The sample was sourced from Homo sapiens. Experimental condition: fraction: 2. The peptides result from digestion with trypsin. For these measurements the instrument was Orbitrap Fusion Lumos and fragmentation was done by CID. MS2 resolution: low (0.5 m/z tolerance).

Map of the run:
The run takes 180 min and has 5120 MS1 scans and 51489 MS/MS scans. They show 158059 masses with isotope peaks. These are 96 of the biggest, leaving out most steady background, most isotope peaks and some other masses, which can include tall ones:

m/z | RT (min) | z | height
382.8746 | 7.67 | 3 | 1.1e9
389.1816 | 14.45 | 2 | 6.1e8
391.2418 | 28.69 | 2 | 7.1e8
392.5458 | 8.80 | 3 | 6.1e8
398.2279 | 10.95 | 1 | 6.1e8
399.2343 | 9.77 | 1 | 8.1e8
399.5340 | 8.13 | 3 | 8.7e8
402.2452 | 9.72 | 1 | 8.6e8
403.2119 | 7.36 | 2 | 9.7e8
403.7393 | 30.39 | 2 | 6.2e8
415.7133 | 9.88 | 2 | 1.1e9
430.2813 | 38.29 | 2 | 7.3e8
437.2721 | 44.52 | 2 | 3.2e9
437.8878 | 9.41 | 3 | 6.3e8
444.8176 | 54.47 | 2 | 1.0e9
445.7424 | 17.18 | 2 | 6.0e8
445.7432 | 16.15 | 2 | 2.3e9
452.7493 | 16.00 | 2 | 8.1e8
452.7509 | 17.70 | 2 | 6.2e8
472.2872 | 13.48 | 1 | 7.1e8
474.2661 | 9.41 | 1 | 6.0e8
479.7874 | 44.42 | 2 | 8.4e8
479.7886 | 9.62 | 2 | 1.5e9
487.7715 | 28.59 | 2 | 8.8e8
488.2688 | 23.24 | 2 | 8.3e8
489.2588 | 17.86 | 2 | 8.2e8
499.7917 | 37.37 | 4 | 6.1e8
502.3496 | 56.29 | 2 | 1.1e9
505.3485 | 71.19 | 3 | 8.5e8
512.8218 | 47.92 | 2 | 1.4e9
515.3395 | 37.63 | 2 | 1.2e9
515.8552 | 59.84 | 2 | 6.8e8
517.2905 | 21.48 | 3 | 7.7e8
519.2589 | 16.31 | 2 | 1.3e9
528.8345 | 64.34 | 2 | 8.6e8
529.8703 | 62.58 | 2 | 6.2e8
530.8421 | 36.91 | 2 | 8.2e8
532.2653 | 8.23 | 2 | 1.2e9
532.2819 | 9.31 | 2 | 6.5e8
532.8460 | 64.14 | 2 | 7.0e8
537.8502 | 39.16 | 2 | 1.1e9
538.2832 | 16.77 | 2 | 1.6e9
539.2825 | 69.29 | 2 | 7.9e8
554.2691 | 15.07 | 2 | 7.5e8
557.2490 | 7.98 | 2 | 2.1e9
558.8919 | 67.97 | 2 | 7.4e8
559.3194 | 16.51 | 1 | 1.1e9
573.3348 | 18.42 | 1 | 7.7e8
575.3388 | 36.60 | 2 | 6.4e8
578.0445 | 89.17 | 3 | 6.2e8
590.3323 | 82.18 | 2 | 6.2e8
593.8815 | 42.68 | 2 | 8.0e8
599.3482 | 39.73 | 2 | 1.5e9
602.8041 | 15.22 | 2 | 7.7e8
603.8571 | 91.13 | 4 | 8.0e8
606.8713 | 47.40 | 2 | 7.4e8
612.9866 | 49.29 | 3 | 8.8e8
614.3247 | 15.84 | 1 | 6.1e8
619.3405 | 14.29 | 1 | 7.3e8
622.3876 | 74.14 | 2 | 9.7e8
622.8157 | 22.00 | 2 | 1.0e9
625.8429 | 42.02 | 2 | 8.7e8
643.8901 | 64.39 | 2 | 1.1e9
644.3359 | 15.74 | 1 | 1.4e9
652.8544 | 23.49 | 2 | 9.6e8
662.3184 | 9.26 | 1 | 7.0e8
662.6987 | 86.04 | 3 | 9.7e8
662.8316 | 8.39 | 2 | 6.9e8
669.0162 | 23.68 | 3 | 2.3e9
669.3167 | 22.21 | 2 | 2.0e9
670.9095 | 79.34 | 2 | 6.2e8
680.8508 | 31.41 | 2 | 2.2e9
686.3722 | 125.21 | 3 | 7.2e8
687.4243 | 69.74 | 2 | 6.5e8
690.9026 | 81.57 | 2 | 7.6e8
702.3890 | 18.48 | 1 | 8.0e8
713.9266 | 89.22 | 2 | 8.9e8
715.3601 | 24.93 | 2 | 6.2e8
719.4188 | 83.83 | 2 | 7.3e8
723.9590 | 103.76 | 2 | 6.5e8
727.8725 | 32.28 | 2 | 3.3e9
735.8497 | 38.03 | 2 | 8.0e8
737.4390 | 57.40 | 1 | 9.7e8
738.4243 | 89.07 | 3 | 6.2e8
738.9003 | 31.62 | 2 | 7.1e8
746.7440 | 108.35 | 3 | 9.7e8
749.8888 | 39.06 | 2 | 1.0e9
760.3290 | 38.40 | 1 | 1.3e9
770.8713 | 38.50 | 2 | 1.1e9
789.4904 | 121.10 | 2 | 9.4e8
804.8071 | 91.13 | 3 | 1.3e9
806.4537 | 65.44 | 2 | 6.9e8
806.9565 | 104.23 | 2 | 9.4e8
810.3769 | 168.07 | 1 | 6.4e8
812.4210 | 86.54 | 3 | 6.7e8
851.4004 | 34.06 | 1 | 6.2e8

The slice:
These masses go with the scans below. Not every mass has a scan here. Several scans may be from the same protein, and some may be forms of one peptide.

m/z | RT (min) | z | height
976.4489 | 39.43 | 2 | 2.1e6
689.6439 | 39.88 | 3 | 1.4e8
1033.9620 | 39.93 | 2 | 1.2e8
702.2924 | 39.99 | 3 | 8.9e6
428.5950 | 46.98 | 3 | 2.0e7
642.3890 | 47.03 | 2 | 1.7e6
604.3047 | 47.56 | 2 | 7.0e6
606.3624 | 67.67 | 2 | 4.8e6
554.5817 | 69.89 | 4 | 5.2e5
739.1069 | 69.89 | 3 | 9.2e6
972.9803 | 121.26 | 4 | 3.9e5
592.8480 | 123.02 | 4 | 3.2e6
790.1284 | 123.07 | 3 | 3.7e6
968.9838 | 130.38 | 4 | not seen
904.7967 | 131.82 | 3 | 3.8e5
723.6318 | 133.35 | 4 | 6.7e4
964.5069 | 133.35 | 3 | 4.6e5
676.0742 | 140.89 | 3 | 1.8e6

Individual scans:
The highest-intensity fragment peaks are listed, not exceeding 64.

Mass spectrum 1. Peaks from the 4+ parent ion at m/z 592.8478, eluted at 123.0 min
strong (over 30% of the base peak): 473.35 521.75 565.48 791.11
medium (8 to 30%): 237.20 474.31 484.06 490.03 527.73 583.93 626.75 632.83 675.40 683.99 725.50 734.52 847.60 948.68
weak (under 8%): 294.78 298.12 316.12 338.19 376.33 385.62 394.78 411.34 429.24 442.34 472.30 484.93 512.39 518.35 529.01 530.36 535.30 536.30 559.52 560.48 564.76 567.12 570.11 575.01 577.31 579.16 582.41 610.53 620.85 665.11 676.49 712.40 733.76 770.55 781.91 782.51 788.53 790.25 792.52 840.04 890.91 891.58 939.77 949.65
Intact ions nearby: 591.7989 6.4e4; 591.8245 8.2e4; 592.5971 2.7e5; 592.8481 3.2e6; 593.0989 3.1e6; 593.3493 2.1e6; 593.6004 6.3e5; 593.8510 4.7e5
Peptide candidates: {"[TMT6plex]-FK[TMT6plex]EVGEAFTILSDPK[TMT6plex]": 0.99}
Protein: DnaJ homolog subfamily C member 7 (DNAJC7, Q99615)
Peak annotations:
  376.33 y1
  473.35 y2
  237.20 y2++
  294.78 y3++
  675.40 y4
  788.53 y5
  394.78 y5++
  734.52 b2
  575.01 b6++
  610.53 b7++
  683.99 b8++
  791.11 b10++
  847.60 b11++
  890.91 b12++
  948.68 b13++
  725.50 b9-H2O++
  474.31 y2 13C
  676.49 y4 13C

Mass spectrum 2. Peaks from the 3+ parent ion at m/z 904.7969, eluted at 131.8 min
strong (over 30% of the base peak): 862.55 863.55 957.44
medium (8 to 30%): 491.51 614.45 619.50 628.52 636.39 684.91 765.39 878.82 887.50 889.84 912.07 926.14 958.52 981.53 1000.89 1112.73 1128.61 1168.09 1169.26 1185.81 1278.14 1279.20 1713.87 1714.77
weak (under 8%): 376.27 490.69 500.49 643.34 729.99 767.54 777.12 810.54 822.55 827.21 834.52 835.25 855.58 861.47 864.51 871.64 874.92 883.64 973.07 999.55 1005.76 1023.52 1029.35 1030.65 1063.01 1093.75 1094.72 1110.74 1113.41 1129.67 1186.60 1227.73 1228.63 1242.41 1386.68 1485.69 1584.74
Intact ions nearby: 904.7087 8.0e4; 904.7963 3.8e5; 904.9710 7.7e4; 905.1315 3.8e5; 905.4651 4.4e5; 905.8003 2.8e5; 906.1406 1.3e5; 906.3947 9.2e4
Peptide candidates: {"[TMT6plex]-LFC[Carbamidomethyl]C[Carbamidomethyl]FPNSMVVEHPEFLK[TMT6plex]": 0.99}
Protein: Isoform 3 of Gelsolin (GSN, P06396-3)
Peak annotations:
  376.27 y1
  636.39 y3
  765.39 y4
  862.55 y5
  999.55 y6
  500.49 y6++
  1128.61 y7
  1227.73 y8
  614.45 y8++
  878.82 y13++
  1185.81 y17++
  957.44 b5
  628.52 b8++
  1386.68 b9
  1485.69 b10
  1584.74 b11
  1713.87 b12
  926.14 b13++
  1112.73 b16++
  981.53 y6-H2O
  684.91 b9-H2O++
  863.55 y5 13C
  958.52 b5 13C
  1129.67 y7 13C
  1714.77 b12 13C

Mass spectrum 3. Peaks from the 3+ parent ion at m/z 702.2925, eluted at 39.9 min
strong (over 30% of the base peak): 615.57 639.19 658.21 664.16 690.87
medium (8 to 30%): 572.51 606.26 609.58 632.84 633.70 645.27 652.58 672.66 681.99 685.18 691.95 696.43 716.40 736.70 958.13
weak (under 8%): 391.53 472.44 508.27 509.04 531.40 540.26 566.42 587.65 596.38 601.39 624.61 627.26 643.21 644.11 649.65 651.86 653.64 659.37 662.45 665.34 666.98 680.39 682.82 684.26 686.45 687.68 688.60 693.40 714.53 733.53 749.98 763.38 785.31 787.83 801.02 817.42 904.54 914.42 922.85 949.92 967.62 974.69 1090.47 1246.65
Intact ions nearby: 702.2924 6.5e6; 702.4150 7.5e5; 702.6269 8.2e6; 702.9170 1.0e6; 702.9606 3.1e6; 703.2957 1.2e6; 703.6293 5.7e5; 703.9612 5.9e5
Peptide candidates: {"[TMT6plex]-TAENATSGETLEENEAGD and a calcium ion in place of two protons (+37.947 Da), position not fixed by the fragments": 0.40}
Protein: Proliferation-associated protein 2G4 (PA2G4, Q9UQ80), if the peptide is right
Peak annotations:
  531.40 b3
  645.27 b4
  716.40 b5
  817.42 b6
  904.54 b7
  1090.47 b9
  596.38 b10++
  652.58 b11++
  736.70 b12++
  958.13 b16++
  627.26 b4-H2O
  696.43 parent-H2O+++

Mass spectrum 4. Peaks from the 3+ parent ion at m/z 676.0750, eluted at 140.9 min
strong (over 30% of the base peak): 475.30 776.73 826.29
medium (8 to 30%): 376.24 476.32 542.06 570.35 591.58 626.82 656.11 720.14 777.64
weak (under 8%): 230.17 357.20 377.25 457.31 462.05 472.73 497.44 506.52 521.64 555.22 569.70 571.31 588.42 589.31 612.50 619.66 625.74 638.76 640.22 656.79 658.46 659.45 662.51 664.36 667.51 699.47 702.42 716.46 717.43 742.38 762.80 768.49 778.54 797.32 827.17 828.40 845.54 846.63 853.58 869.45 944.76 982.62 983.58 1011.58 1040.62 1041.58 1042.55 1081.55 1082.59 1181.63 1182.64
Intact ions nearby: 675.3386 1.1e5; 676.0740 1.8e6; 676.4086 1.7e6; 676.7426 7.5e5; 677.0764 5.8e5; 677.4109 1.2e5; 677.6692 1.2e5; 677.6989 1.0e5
Peptide candidates: {"[TMT6plex]-AAVVPWSAAVEQLVK[TMT6plex]": 0.99}
Protein: Kinetochore-associated protein 1 (KNTC1, P50748)
Peak annotations:
  376.24 y1
  475.30 y2
  588.42 y3
  716.46 y4
  845.54 y5
  570.35 b4
  667.51 b5
  853.58 b6
  1011.58 b8
  1082.59 b9
  542.06 b9++
  1181.63 b10
  591.58 b10++
  656.11 b11++
  776.73 b13++
  826.29 b14++
  497.44 b8-H2O++
  720.14 b12++ or y11-H2O++
  377.25 y1 13C
  476.32 y2 13C
  571.31 b4 13C
  589.31 y3 13C
  717.43 y4 13C
  1182.64 b10 13C

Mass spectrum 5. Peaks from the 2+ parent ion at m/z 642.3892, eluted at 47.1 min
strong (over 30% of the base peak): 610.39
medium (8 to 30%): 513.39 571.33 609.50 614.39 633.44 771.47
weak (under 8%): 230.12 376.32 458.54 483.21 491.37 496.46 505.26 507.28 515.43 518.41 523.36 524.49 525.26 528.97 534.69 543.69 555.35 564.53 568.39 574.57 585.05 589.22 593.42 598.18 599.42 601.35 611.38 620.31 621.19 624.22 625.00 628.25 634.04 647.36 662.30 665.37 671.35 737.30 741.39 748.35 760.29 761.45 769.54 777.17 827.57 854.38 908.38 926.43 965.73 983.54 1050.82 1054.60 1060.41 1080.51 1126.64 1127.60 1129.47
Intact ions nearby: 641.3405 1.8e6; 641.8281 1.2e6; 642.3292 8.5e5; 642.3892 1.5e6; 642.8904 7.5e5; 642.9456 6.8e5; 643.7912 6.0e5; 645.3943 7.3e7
Peptide candidates: {"[TMT6plex]-ALELDHK[TMT6plex]": 0.90}
Protein: DnaJ homolog subfamily C member 7 (DNAJC7, Q99615)
Peak annotations:
  376.32 y1
  513.39 y2
  628.25 y3
  741.39 y4
  983.54 y6
  771.47 b5
  908.38 b6
  496.46 y2-NH3
  610.39 y3-H2O
  633.44 parent-H2O++

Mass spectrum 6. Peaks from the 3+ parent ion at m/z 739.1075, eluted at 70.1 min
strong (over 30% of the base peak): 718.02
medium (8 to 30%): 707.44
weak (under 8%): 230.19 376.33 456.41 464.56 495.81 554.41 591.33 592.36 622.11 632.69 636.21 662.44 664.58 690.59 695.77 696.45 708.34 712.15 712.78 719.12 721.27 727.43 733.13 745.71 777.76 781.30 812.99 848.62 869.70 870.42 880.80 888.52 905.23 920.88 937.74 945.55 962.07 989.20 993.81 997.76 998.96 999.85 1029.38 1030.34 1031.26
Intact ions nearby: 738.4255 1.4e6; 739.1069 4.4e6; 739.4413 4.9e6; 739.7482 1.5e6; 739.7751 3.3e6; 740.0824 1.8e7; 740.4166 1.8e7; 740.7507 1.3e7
Peptide candidates: {"[TMT6plex]-LINK[TMT6plex]PM[Oxidation]VGPEAGGTK[TMT6plex]": 0.90}
Protein: STE20-like serine/threonine-protein kinase (SLK, Q9H2G2)
Peak annotations:
  662.44 y5
  888.52 y7
  945.55 y8
  777.76 b10++
  812.99 b11++

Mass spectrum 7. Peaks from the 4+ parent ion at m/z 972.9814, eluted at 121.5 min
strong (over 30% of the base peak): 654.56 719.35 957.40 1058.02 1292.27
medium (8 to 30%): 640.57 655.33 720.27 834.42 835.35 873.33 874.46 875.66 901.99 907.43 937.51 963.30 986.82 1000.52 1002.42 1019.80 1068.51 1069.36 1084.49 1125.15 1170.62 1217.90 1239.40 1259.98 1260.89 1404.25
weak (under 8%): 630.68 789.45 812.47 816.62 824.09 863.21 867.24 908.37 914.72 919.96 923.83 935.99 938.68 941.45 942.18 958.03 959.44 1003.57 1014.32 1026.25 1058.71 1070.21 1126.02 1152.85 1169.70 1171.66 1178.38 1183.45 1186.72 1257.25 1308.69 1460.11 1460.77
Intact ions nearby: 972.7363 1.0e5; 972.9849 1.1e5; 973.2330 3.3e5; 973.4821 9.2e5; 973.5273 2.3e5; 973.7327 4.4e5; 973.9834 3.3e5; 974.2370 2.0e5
Peptide candidates: {"[TMT6plex]-LWSEEQPAHPLQVGAVYLGEEELLHDPM[Oxidation]GQDR": 0.99}
Protein: Thioredoxin domain-containing protein 15 (TXNDC15, Q96J42)
Peak annotations:
  719.35 y6
  834.42 y7
  1084.49 y9
  959.44 y16++
  1186.72 y21++
  907.43 y24+++
  963.30 y26+++
  1002.42 b6
  1170.62 b8
  654.56 b9++
  873.33 b13++
  986.82 b16++
  1068.51 b17++
  1217.90 b20++
  1058.02 b26+++
  1308.69 y11-H2O
  957.40 y26-H2O+++
  720.27 y6 13C
  1003.57 b6 13C
  1171.66 b8 13C

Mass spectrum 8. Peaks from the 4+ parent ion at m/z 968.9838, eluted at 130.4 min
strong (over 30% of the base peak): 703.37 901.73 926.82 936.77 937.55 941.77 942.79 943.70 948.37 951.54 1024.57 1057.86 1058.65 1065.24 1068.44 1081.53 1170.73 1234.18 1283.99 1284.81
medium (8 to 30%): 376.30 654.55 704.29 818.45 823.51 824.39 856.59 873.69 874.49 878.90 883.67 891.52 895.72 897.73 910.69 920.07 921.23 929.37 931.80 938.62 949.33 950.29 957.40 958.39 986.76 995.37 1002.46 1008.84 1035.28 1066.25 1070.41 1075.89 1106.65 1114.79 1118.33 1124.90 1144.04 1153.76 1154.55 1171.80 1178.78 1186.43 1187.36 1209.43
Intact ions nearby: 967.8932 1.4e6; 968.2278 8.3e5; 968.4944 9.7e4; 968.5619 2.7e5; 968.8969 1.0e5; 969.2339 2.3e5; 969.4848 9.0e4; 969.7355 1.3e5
Against scan 7, this peptide measures about 15.99 Da lighter. Shared peaks include scan 7's b6, b8, b9++, b16++ and b26+++. Shifted by that mass, divided by the ion's charge: scan 7's y6 to 703.37, y7 to 818.45, y9 to 1068.44, y16++ to 951.54, y21++ to 1178.78.
Peptide candidates: {"[TMT6plex]-LWSEEQPAHPLQVGAVYLGEEELLHDPMGQDR": 0.90}
Protein: Thioredoxin domain-containing protein 15 (TXNDC15, Q96J42)
Peak annotations:
  703.37 y6
  818.45 y7
  1068.44 y9
  951.54 y16++
  1065.24 y19++
  1114.79 y20++
  1178.78 y21++
  1283.99 y23++
  874.49 b5
  1002.46 b6
  1170.73 b8
  654.55 b9++
  823.51 b12++
  901.73 b14++
  986.76 b16++
  1124.90 b18++
  1057.86 b26+++
  704.29 y6 13C
  1171.80 b8 13C

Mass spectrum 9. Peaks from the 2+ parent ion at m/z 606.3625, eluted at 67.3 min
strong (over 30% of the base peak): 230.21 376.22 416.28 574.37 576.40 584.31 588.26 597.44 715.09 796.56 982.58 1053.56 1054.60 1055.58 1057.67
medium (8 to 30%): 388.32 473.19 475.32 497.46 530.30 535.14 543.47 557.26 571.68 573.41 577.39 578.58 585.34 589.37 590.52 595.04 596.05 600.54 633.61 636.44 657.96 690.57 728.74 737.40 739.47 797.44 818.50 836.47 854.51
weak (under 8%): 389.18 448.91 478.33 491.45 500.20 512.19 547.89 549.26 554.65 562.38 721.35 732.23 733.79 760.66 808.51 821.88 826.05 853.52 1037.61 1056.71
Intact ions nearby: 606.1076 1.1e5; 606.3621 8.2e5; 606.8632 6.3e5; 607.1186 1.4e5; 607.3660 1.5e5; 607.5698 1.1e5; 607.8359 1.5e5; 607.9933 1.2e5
Peptide candidates: no reliable match

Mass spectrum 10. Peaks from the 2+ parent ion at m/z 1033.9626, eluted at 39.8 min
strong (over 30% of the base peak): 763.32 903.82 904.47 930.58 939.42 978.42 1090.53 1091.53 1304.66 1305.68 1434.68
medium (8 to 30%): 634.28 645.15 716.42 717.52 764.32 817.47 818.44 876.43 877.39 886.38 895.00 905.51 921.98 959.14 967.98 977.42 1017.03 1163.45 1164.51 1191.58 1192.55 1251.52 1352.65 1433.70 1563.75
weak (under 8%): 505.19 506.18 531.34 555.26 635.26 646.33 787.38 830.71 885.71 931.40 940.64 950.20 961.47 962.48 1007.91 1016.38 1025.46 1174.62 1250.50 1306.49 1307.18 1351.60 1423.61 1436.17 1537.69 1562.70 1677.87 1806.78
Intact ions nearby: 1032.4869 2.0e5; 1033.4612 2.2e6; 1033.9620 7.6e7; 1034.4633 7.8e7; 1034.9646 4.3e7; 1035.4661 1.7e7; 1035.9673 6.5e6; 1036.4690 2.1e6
Peptide candidates: {"[TMT6plex]-TAENATSGETLEENEAGD": 0.99}
Protein: Proliferation-associated protein 2G4 (PA2G4, Q9UQ80)
Peak annotations:
  505.19 y5
  634.28 y6
  763.32 y7
  977.42 y9
  1163.45 y11
  1250.50 y12
  1351.60 y13
  531.34 b3
  716.42 b5
  817.47 b6
  904.47 b7
  961.47 b8
  1090.53 b9
  1191.58 b10
  1304.66 b11
  1433.70 b12
  1562.70 b13
  886.38 b7-H2O
  1174.62 b10-NH3
  876.43 y8 or a7
  635.26 y6 13C
  717.52 b5 13C
  905.51 b7 13C
  962.48 b8 13C
  1192.55 b10 13C

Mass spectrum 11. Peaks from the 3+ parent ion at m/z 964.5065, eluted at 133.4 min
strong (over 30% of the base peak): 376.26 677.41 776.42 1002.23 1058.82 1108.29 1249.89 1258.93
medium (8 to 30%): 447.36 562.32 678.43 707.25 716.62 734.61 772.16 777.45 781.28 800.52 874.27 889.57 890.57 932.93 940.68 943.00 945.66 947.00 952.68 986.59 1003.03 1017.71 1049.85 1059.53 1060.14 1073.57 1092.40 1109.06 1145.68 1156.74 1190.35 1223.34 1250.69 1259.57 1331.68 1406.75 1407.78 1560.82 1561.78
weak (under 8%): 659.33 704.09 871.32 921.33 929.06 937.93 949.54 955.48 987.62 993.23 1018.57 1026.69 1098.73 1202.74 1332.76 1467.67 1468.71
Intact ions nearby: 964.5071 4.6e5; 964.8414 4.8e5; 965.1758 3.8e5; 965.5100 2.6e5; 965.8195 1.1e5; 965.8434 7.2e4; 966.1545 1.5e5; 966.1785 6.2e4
Peptide candidates: {"[TMT6plex]-LALSSVDASEQTEWQQLVDDAK[TMT6plex]": 0.99}
Protein: Kinetochore-associated protein 1 (KNTC1, P50748)
Peak annotations:
  376.26 y1
  447.36 y2
  562.32 y3
  677.41 y4
  776.42 y5
  889.57 y6
  1017.71 y7
  1145.68 y8
  1331.68 y9
  800.52 b6
  986.59 b8
  1073.57 b9
  1202.74 b10
  716.62 b12++
  1560.82 b13
  874.27 b14++
  937.93 b15++
  1002.23 b16++
  1058.82 b17++
  1108.29 b18++
  1223.34 b20++
  1258.93 b21++
  659.33 y4-H2O
  772.16 b13-H2O++
  929.06 b15-H2O++
  993.23 b16-H2O++
  1156.74 b19-H2O++
  1249.89 b21-H2O++
  781.28 y11++ or b13++
  678.43 y4 13C
  777.45 y5 13C
  890.57 y6 13C
  987.62 b8 13C
  1018.57 y7 13C
  1332.76 y9 13C

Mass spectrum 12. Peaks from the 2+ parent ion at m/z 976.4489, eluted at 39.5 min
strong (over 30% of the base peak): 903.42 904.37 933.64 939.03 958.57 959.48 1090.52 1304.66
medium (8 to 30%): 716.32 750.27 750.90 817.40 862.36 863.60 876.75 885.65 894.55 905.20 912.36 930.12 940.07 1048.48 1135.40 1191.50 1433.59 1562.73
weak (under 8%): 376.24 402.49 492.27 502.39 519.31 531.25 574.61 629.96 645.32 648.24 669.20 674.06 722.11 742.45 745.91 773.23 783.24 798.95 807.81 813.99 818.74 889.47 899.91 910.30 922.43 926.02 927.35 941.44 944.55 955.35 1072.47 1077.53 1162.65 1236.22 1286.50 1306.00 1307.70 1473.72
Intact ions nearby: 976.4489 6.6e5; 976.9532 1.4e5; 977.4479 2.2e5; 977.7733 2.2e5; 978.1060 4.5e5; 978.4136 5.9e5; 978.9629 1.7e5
Compared with scan 10, the neutral mass is about 115.03 Da lighter. Recurring here: scan 10's b3, b5, b6, b9, b10, b11, b12 and b13. Shifted by that mass: that scan's y6 to 519.31 (y5 here), y7 to 648.24 (y6 here), y9 to 862.36 (y8 here), y11 to 1048.48 (y10 here), y12 to 1135.40 (y11 here).
Peptide candidates: {"[TMT6plex]-TAENATSGETLEENEAG": 0.99}
Protein: Proliferation-associated protein 2G4 (PA2G4, Q9UQ80)
Peak annotations:
  519.31 y5
  648.24 y6
  862.36 y8
  1048.48 y10
  1135.40 y11
  531.25 b3
  645.32 b4
  716.32 b5
  817.40 b6
  1090.52 b9
  1191.50 b10
  1304.66 b11
  1433.59 b12
  1562.73 b13
  944.55 b8-NH3
  1072.47 b9-H2O

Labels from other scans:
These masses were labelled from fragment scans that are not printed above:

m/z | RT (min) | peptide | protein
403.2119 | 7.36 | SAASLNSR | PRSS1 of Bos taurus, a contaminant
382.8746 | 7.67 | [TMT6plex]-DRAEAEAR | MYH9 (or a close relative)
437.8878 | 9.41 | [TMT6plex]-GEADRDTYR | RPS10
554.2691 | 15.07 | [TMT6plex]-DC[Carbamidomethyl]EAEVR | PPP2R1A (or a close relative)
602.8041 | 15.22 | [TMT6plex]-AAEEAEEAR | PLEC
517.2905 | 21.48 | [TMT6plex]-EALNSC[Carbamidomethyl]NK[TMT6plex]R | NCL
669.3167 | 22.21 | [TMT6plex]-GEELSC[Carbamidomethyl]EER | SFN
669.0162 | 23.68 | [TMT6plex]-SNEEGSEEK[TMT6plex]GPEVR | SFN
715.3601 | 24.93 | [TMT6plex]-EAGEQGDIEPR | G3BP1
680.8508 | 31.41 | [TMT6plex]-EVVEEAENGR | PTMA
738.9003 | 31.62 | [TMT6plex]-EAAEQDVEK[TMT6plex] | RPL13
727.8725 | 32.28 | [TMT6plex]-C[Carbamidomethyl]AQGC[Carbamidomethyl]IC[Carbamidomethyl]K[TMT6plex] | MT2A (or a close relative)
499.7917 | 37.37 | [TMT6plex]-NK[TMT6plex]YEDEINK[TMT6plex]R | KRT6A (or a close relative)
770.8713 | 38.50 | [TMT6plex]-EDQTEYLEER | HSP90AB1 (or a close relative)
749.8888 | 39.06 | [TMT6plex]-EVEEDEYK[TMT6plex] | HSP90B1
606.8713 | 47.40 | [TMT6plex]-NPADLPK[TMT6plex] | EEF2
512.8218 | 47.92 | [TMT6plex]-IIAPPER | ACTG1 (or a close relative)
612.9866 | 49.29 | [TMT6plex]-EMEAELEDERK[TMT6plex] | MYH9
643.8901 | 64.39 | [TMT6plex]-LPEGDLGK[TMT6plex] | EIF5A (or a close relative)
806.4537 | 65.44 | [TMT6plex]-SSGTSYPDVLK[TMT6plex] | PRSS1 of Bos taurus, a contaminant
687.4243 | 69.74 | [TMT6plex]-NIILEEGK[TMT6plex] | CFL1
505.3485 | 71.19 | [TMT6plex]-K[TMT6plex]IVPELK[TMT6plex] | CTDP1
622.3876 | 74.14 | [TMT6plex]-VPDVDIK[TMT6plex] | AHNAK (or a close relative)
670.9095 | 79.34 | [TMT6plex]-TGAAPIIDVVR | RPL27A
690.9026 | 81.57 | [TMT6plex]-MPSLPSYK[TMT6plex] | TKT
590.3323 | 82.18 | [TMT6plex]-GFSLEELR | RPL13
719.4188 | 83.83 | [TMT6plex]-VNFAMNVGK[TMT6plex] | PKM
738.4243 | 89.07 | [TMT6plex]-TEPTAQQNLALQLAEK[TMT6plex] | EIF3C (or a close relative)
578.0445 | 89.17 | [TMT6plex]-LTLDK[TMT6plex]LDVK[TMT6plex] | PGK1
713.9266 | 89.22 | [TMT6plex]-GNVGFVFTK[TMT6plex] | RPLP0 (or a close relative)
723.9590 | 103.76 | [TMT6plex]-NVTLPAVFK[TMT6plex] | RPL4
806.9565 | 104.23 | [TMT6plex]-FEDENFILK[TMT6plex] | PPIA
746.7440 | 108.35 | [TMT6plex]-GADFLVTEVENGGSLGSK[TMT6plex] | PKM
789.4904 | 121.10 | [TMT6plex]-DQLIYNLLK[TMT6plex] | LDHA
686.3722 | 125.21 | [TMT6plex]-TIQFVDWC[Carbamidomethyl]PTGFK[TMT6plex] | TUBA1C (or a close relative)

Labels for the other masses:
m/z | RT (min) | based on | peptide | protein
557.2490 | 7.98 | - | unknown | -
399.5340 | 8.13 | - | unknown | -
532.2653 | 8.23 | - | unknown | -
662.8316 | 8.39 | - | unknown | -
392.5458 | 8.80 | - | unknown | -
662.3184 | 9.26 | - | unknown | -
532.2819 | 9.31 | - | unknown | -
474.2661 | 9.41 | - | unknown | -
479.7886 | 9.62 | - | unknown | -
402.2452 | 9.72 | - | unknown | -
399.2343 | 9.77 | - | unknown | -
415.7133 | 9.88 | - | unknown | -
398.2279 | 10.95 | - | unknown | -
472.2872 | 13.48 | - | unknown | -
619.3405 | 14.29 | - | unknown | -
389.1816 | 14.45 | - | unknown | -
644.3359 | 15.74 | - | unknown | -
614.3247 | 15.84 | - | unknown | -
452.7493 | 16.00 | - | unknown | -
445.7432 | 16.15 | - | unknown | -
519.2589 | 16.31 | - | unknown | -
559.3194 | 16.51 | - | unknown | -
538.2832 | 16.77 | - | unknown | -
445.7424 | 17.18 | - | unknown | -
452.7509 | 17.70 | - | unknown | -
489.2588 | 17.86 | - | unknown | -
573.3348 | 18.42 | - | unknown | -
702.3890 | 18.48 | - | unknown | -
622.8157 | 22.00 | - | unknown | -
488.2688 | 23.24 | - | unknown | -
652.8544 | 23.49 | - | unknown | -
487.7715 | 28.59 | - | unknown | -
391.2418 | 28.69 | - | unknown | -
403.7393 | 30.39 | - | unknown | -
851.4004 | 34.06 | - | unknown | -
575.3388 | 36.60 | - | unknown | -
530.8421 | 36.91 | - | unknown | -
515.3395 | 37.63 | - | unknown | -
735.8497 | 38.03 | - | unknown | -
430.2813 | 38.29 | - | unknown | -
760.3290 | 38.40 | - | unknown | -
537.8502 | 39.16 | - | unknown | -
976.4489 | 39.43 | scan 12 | [TMT6plex]-TAENATSGETLEENEAG | PA2G4
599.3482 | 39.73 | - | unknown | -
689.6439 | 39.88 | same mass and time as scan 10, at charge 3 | [TMT6plex]-TAENATSGETLEENEAGD | PA2G4
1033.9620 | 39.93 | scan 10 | [TMT6plex]-TAENATSGETLEENEAGD | PA2G4
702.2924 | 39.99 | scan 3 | [TMT6plex]-TAENATSGETLEENEAGD with a calcium ion in place of two protons (+37.947 Da) (unlocalised) (only a guess) | PA2G4, if the peptide is right
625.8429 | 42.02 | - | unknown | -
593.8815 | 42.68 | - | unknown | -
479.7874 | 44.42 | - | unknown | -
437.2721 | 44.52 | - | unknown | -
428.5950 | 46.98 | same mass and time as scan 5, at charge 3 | [TMT6plex]-ALELDHK[TMT6plex] | DNAJC7
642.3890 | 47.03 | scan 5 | [TMT6plex]-ALELDHK[TMT6plex] | DNAJC7
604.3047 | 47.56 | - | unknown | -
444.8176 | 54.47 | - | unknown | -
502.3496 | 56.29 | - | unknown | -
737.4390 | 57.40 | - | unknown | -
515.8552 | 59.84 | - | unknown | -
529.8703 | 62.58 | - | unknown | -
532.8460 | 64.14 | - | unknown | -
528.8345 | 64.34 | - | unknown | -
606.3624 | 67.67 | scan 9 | unknown | -
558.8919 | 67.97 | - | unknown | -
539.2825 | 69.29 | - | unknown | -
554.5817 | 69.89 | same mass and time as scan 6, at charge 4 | [TMT6plex]-LINK[TMT6plex]PM[Oxidation]VGPEAGGTK[TMT6plex] | SLK
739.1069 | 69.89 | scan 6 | [TMT6plex]-LINK[TMT6plex]PM[Oxidation]VGPEAGGTK[TMT6plex] | SLK
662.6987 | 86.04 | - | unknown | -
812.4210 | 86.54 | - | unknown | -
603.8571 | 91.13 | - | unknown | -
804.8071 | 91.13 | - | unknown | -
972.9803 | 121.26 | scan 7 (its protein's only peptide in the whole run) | [TMT6plex]-LWSEEQPAHPLQVGAVYLGEEELLHDPM[Oxidation]GQDR | TXNDC15 (rests on one peptide)
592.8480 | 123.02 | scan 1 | [TMT6plex]-FK[TMT6plex]EVGEAFTILSDPK[TMT6plex] | DNAJC7
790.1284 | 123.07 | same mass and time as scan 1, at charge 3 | [TMT6plex]-FK[TMT6plex]EVGEAFTILSDPK[TMT6plex] | DNAJC7
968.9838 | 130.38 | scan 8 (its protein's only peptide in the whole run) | [TMT6plex]-LWSEEQPAHPLQVGAVYLGEEELLHDPMGQDR | TXNDC15 (rests on one peptide)
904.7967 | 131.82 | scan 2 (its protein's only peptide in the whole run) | [TMT6plex]-LFC[Carbamidomethyl]C[Carbamidomethyl]FPNSMVVEHPEFLK[TMT6plex] | GSN (rests on one peptide)
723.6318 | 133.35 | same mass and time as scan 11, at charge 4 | [TMT6plex]-LALSSVDASEQTEWQQLVDDAK[TMT6plex] | KNTC1
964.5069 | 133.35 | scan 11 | [TMT6plex]-LALSSVDASEQTEWQQLVDDAK[TMT6plex] | KNTC1
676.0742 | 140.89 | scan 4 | [TMT6plex]-AAVVPWSAAVEQLVK[TMT6plex] | KNTC1
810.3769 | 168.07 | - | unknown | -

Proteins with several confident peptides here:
- Scans 1 and 5: 2 peptides of DnaJ homolog subfamily C member 7 (DNAJC7, Q99615). These scans cover residues 122-128 and 428-442 of its 494 residues.
- Scans 4 and 11: 2 peptides of Kinetochore-associated protein 1 (KNTC1, P50748). These scans cover residues 438-459 and 806-820 of its 2209 residues.
- Scans 10 and 12: 2 peptides of Proliferation-associated protein 2G4 (PA2G4, Q9UQ80). These scans cover residues 377-394 of its 394 residues. Scan 3 may belong here too.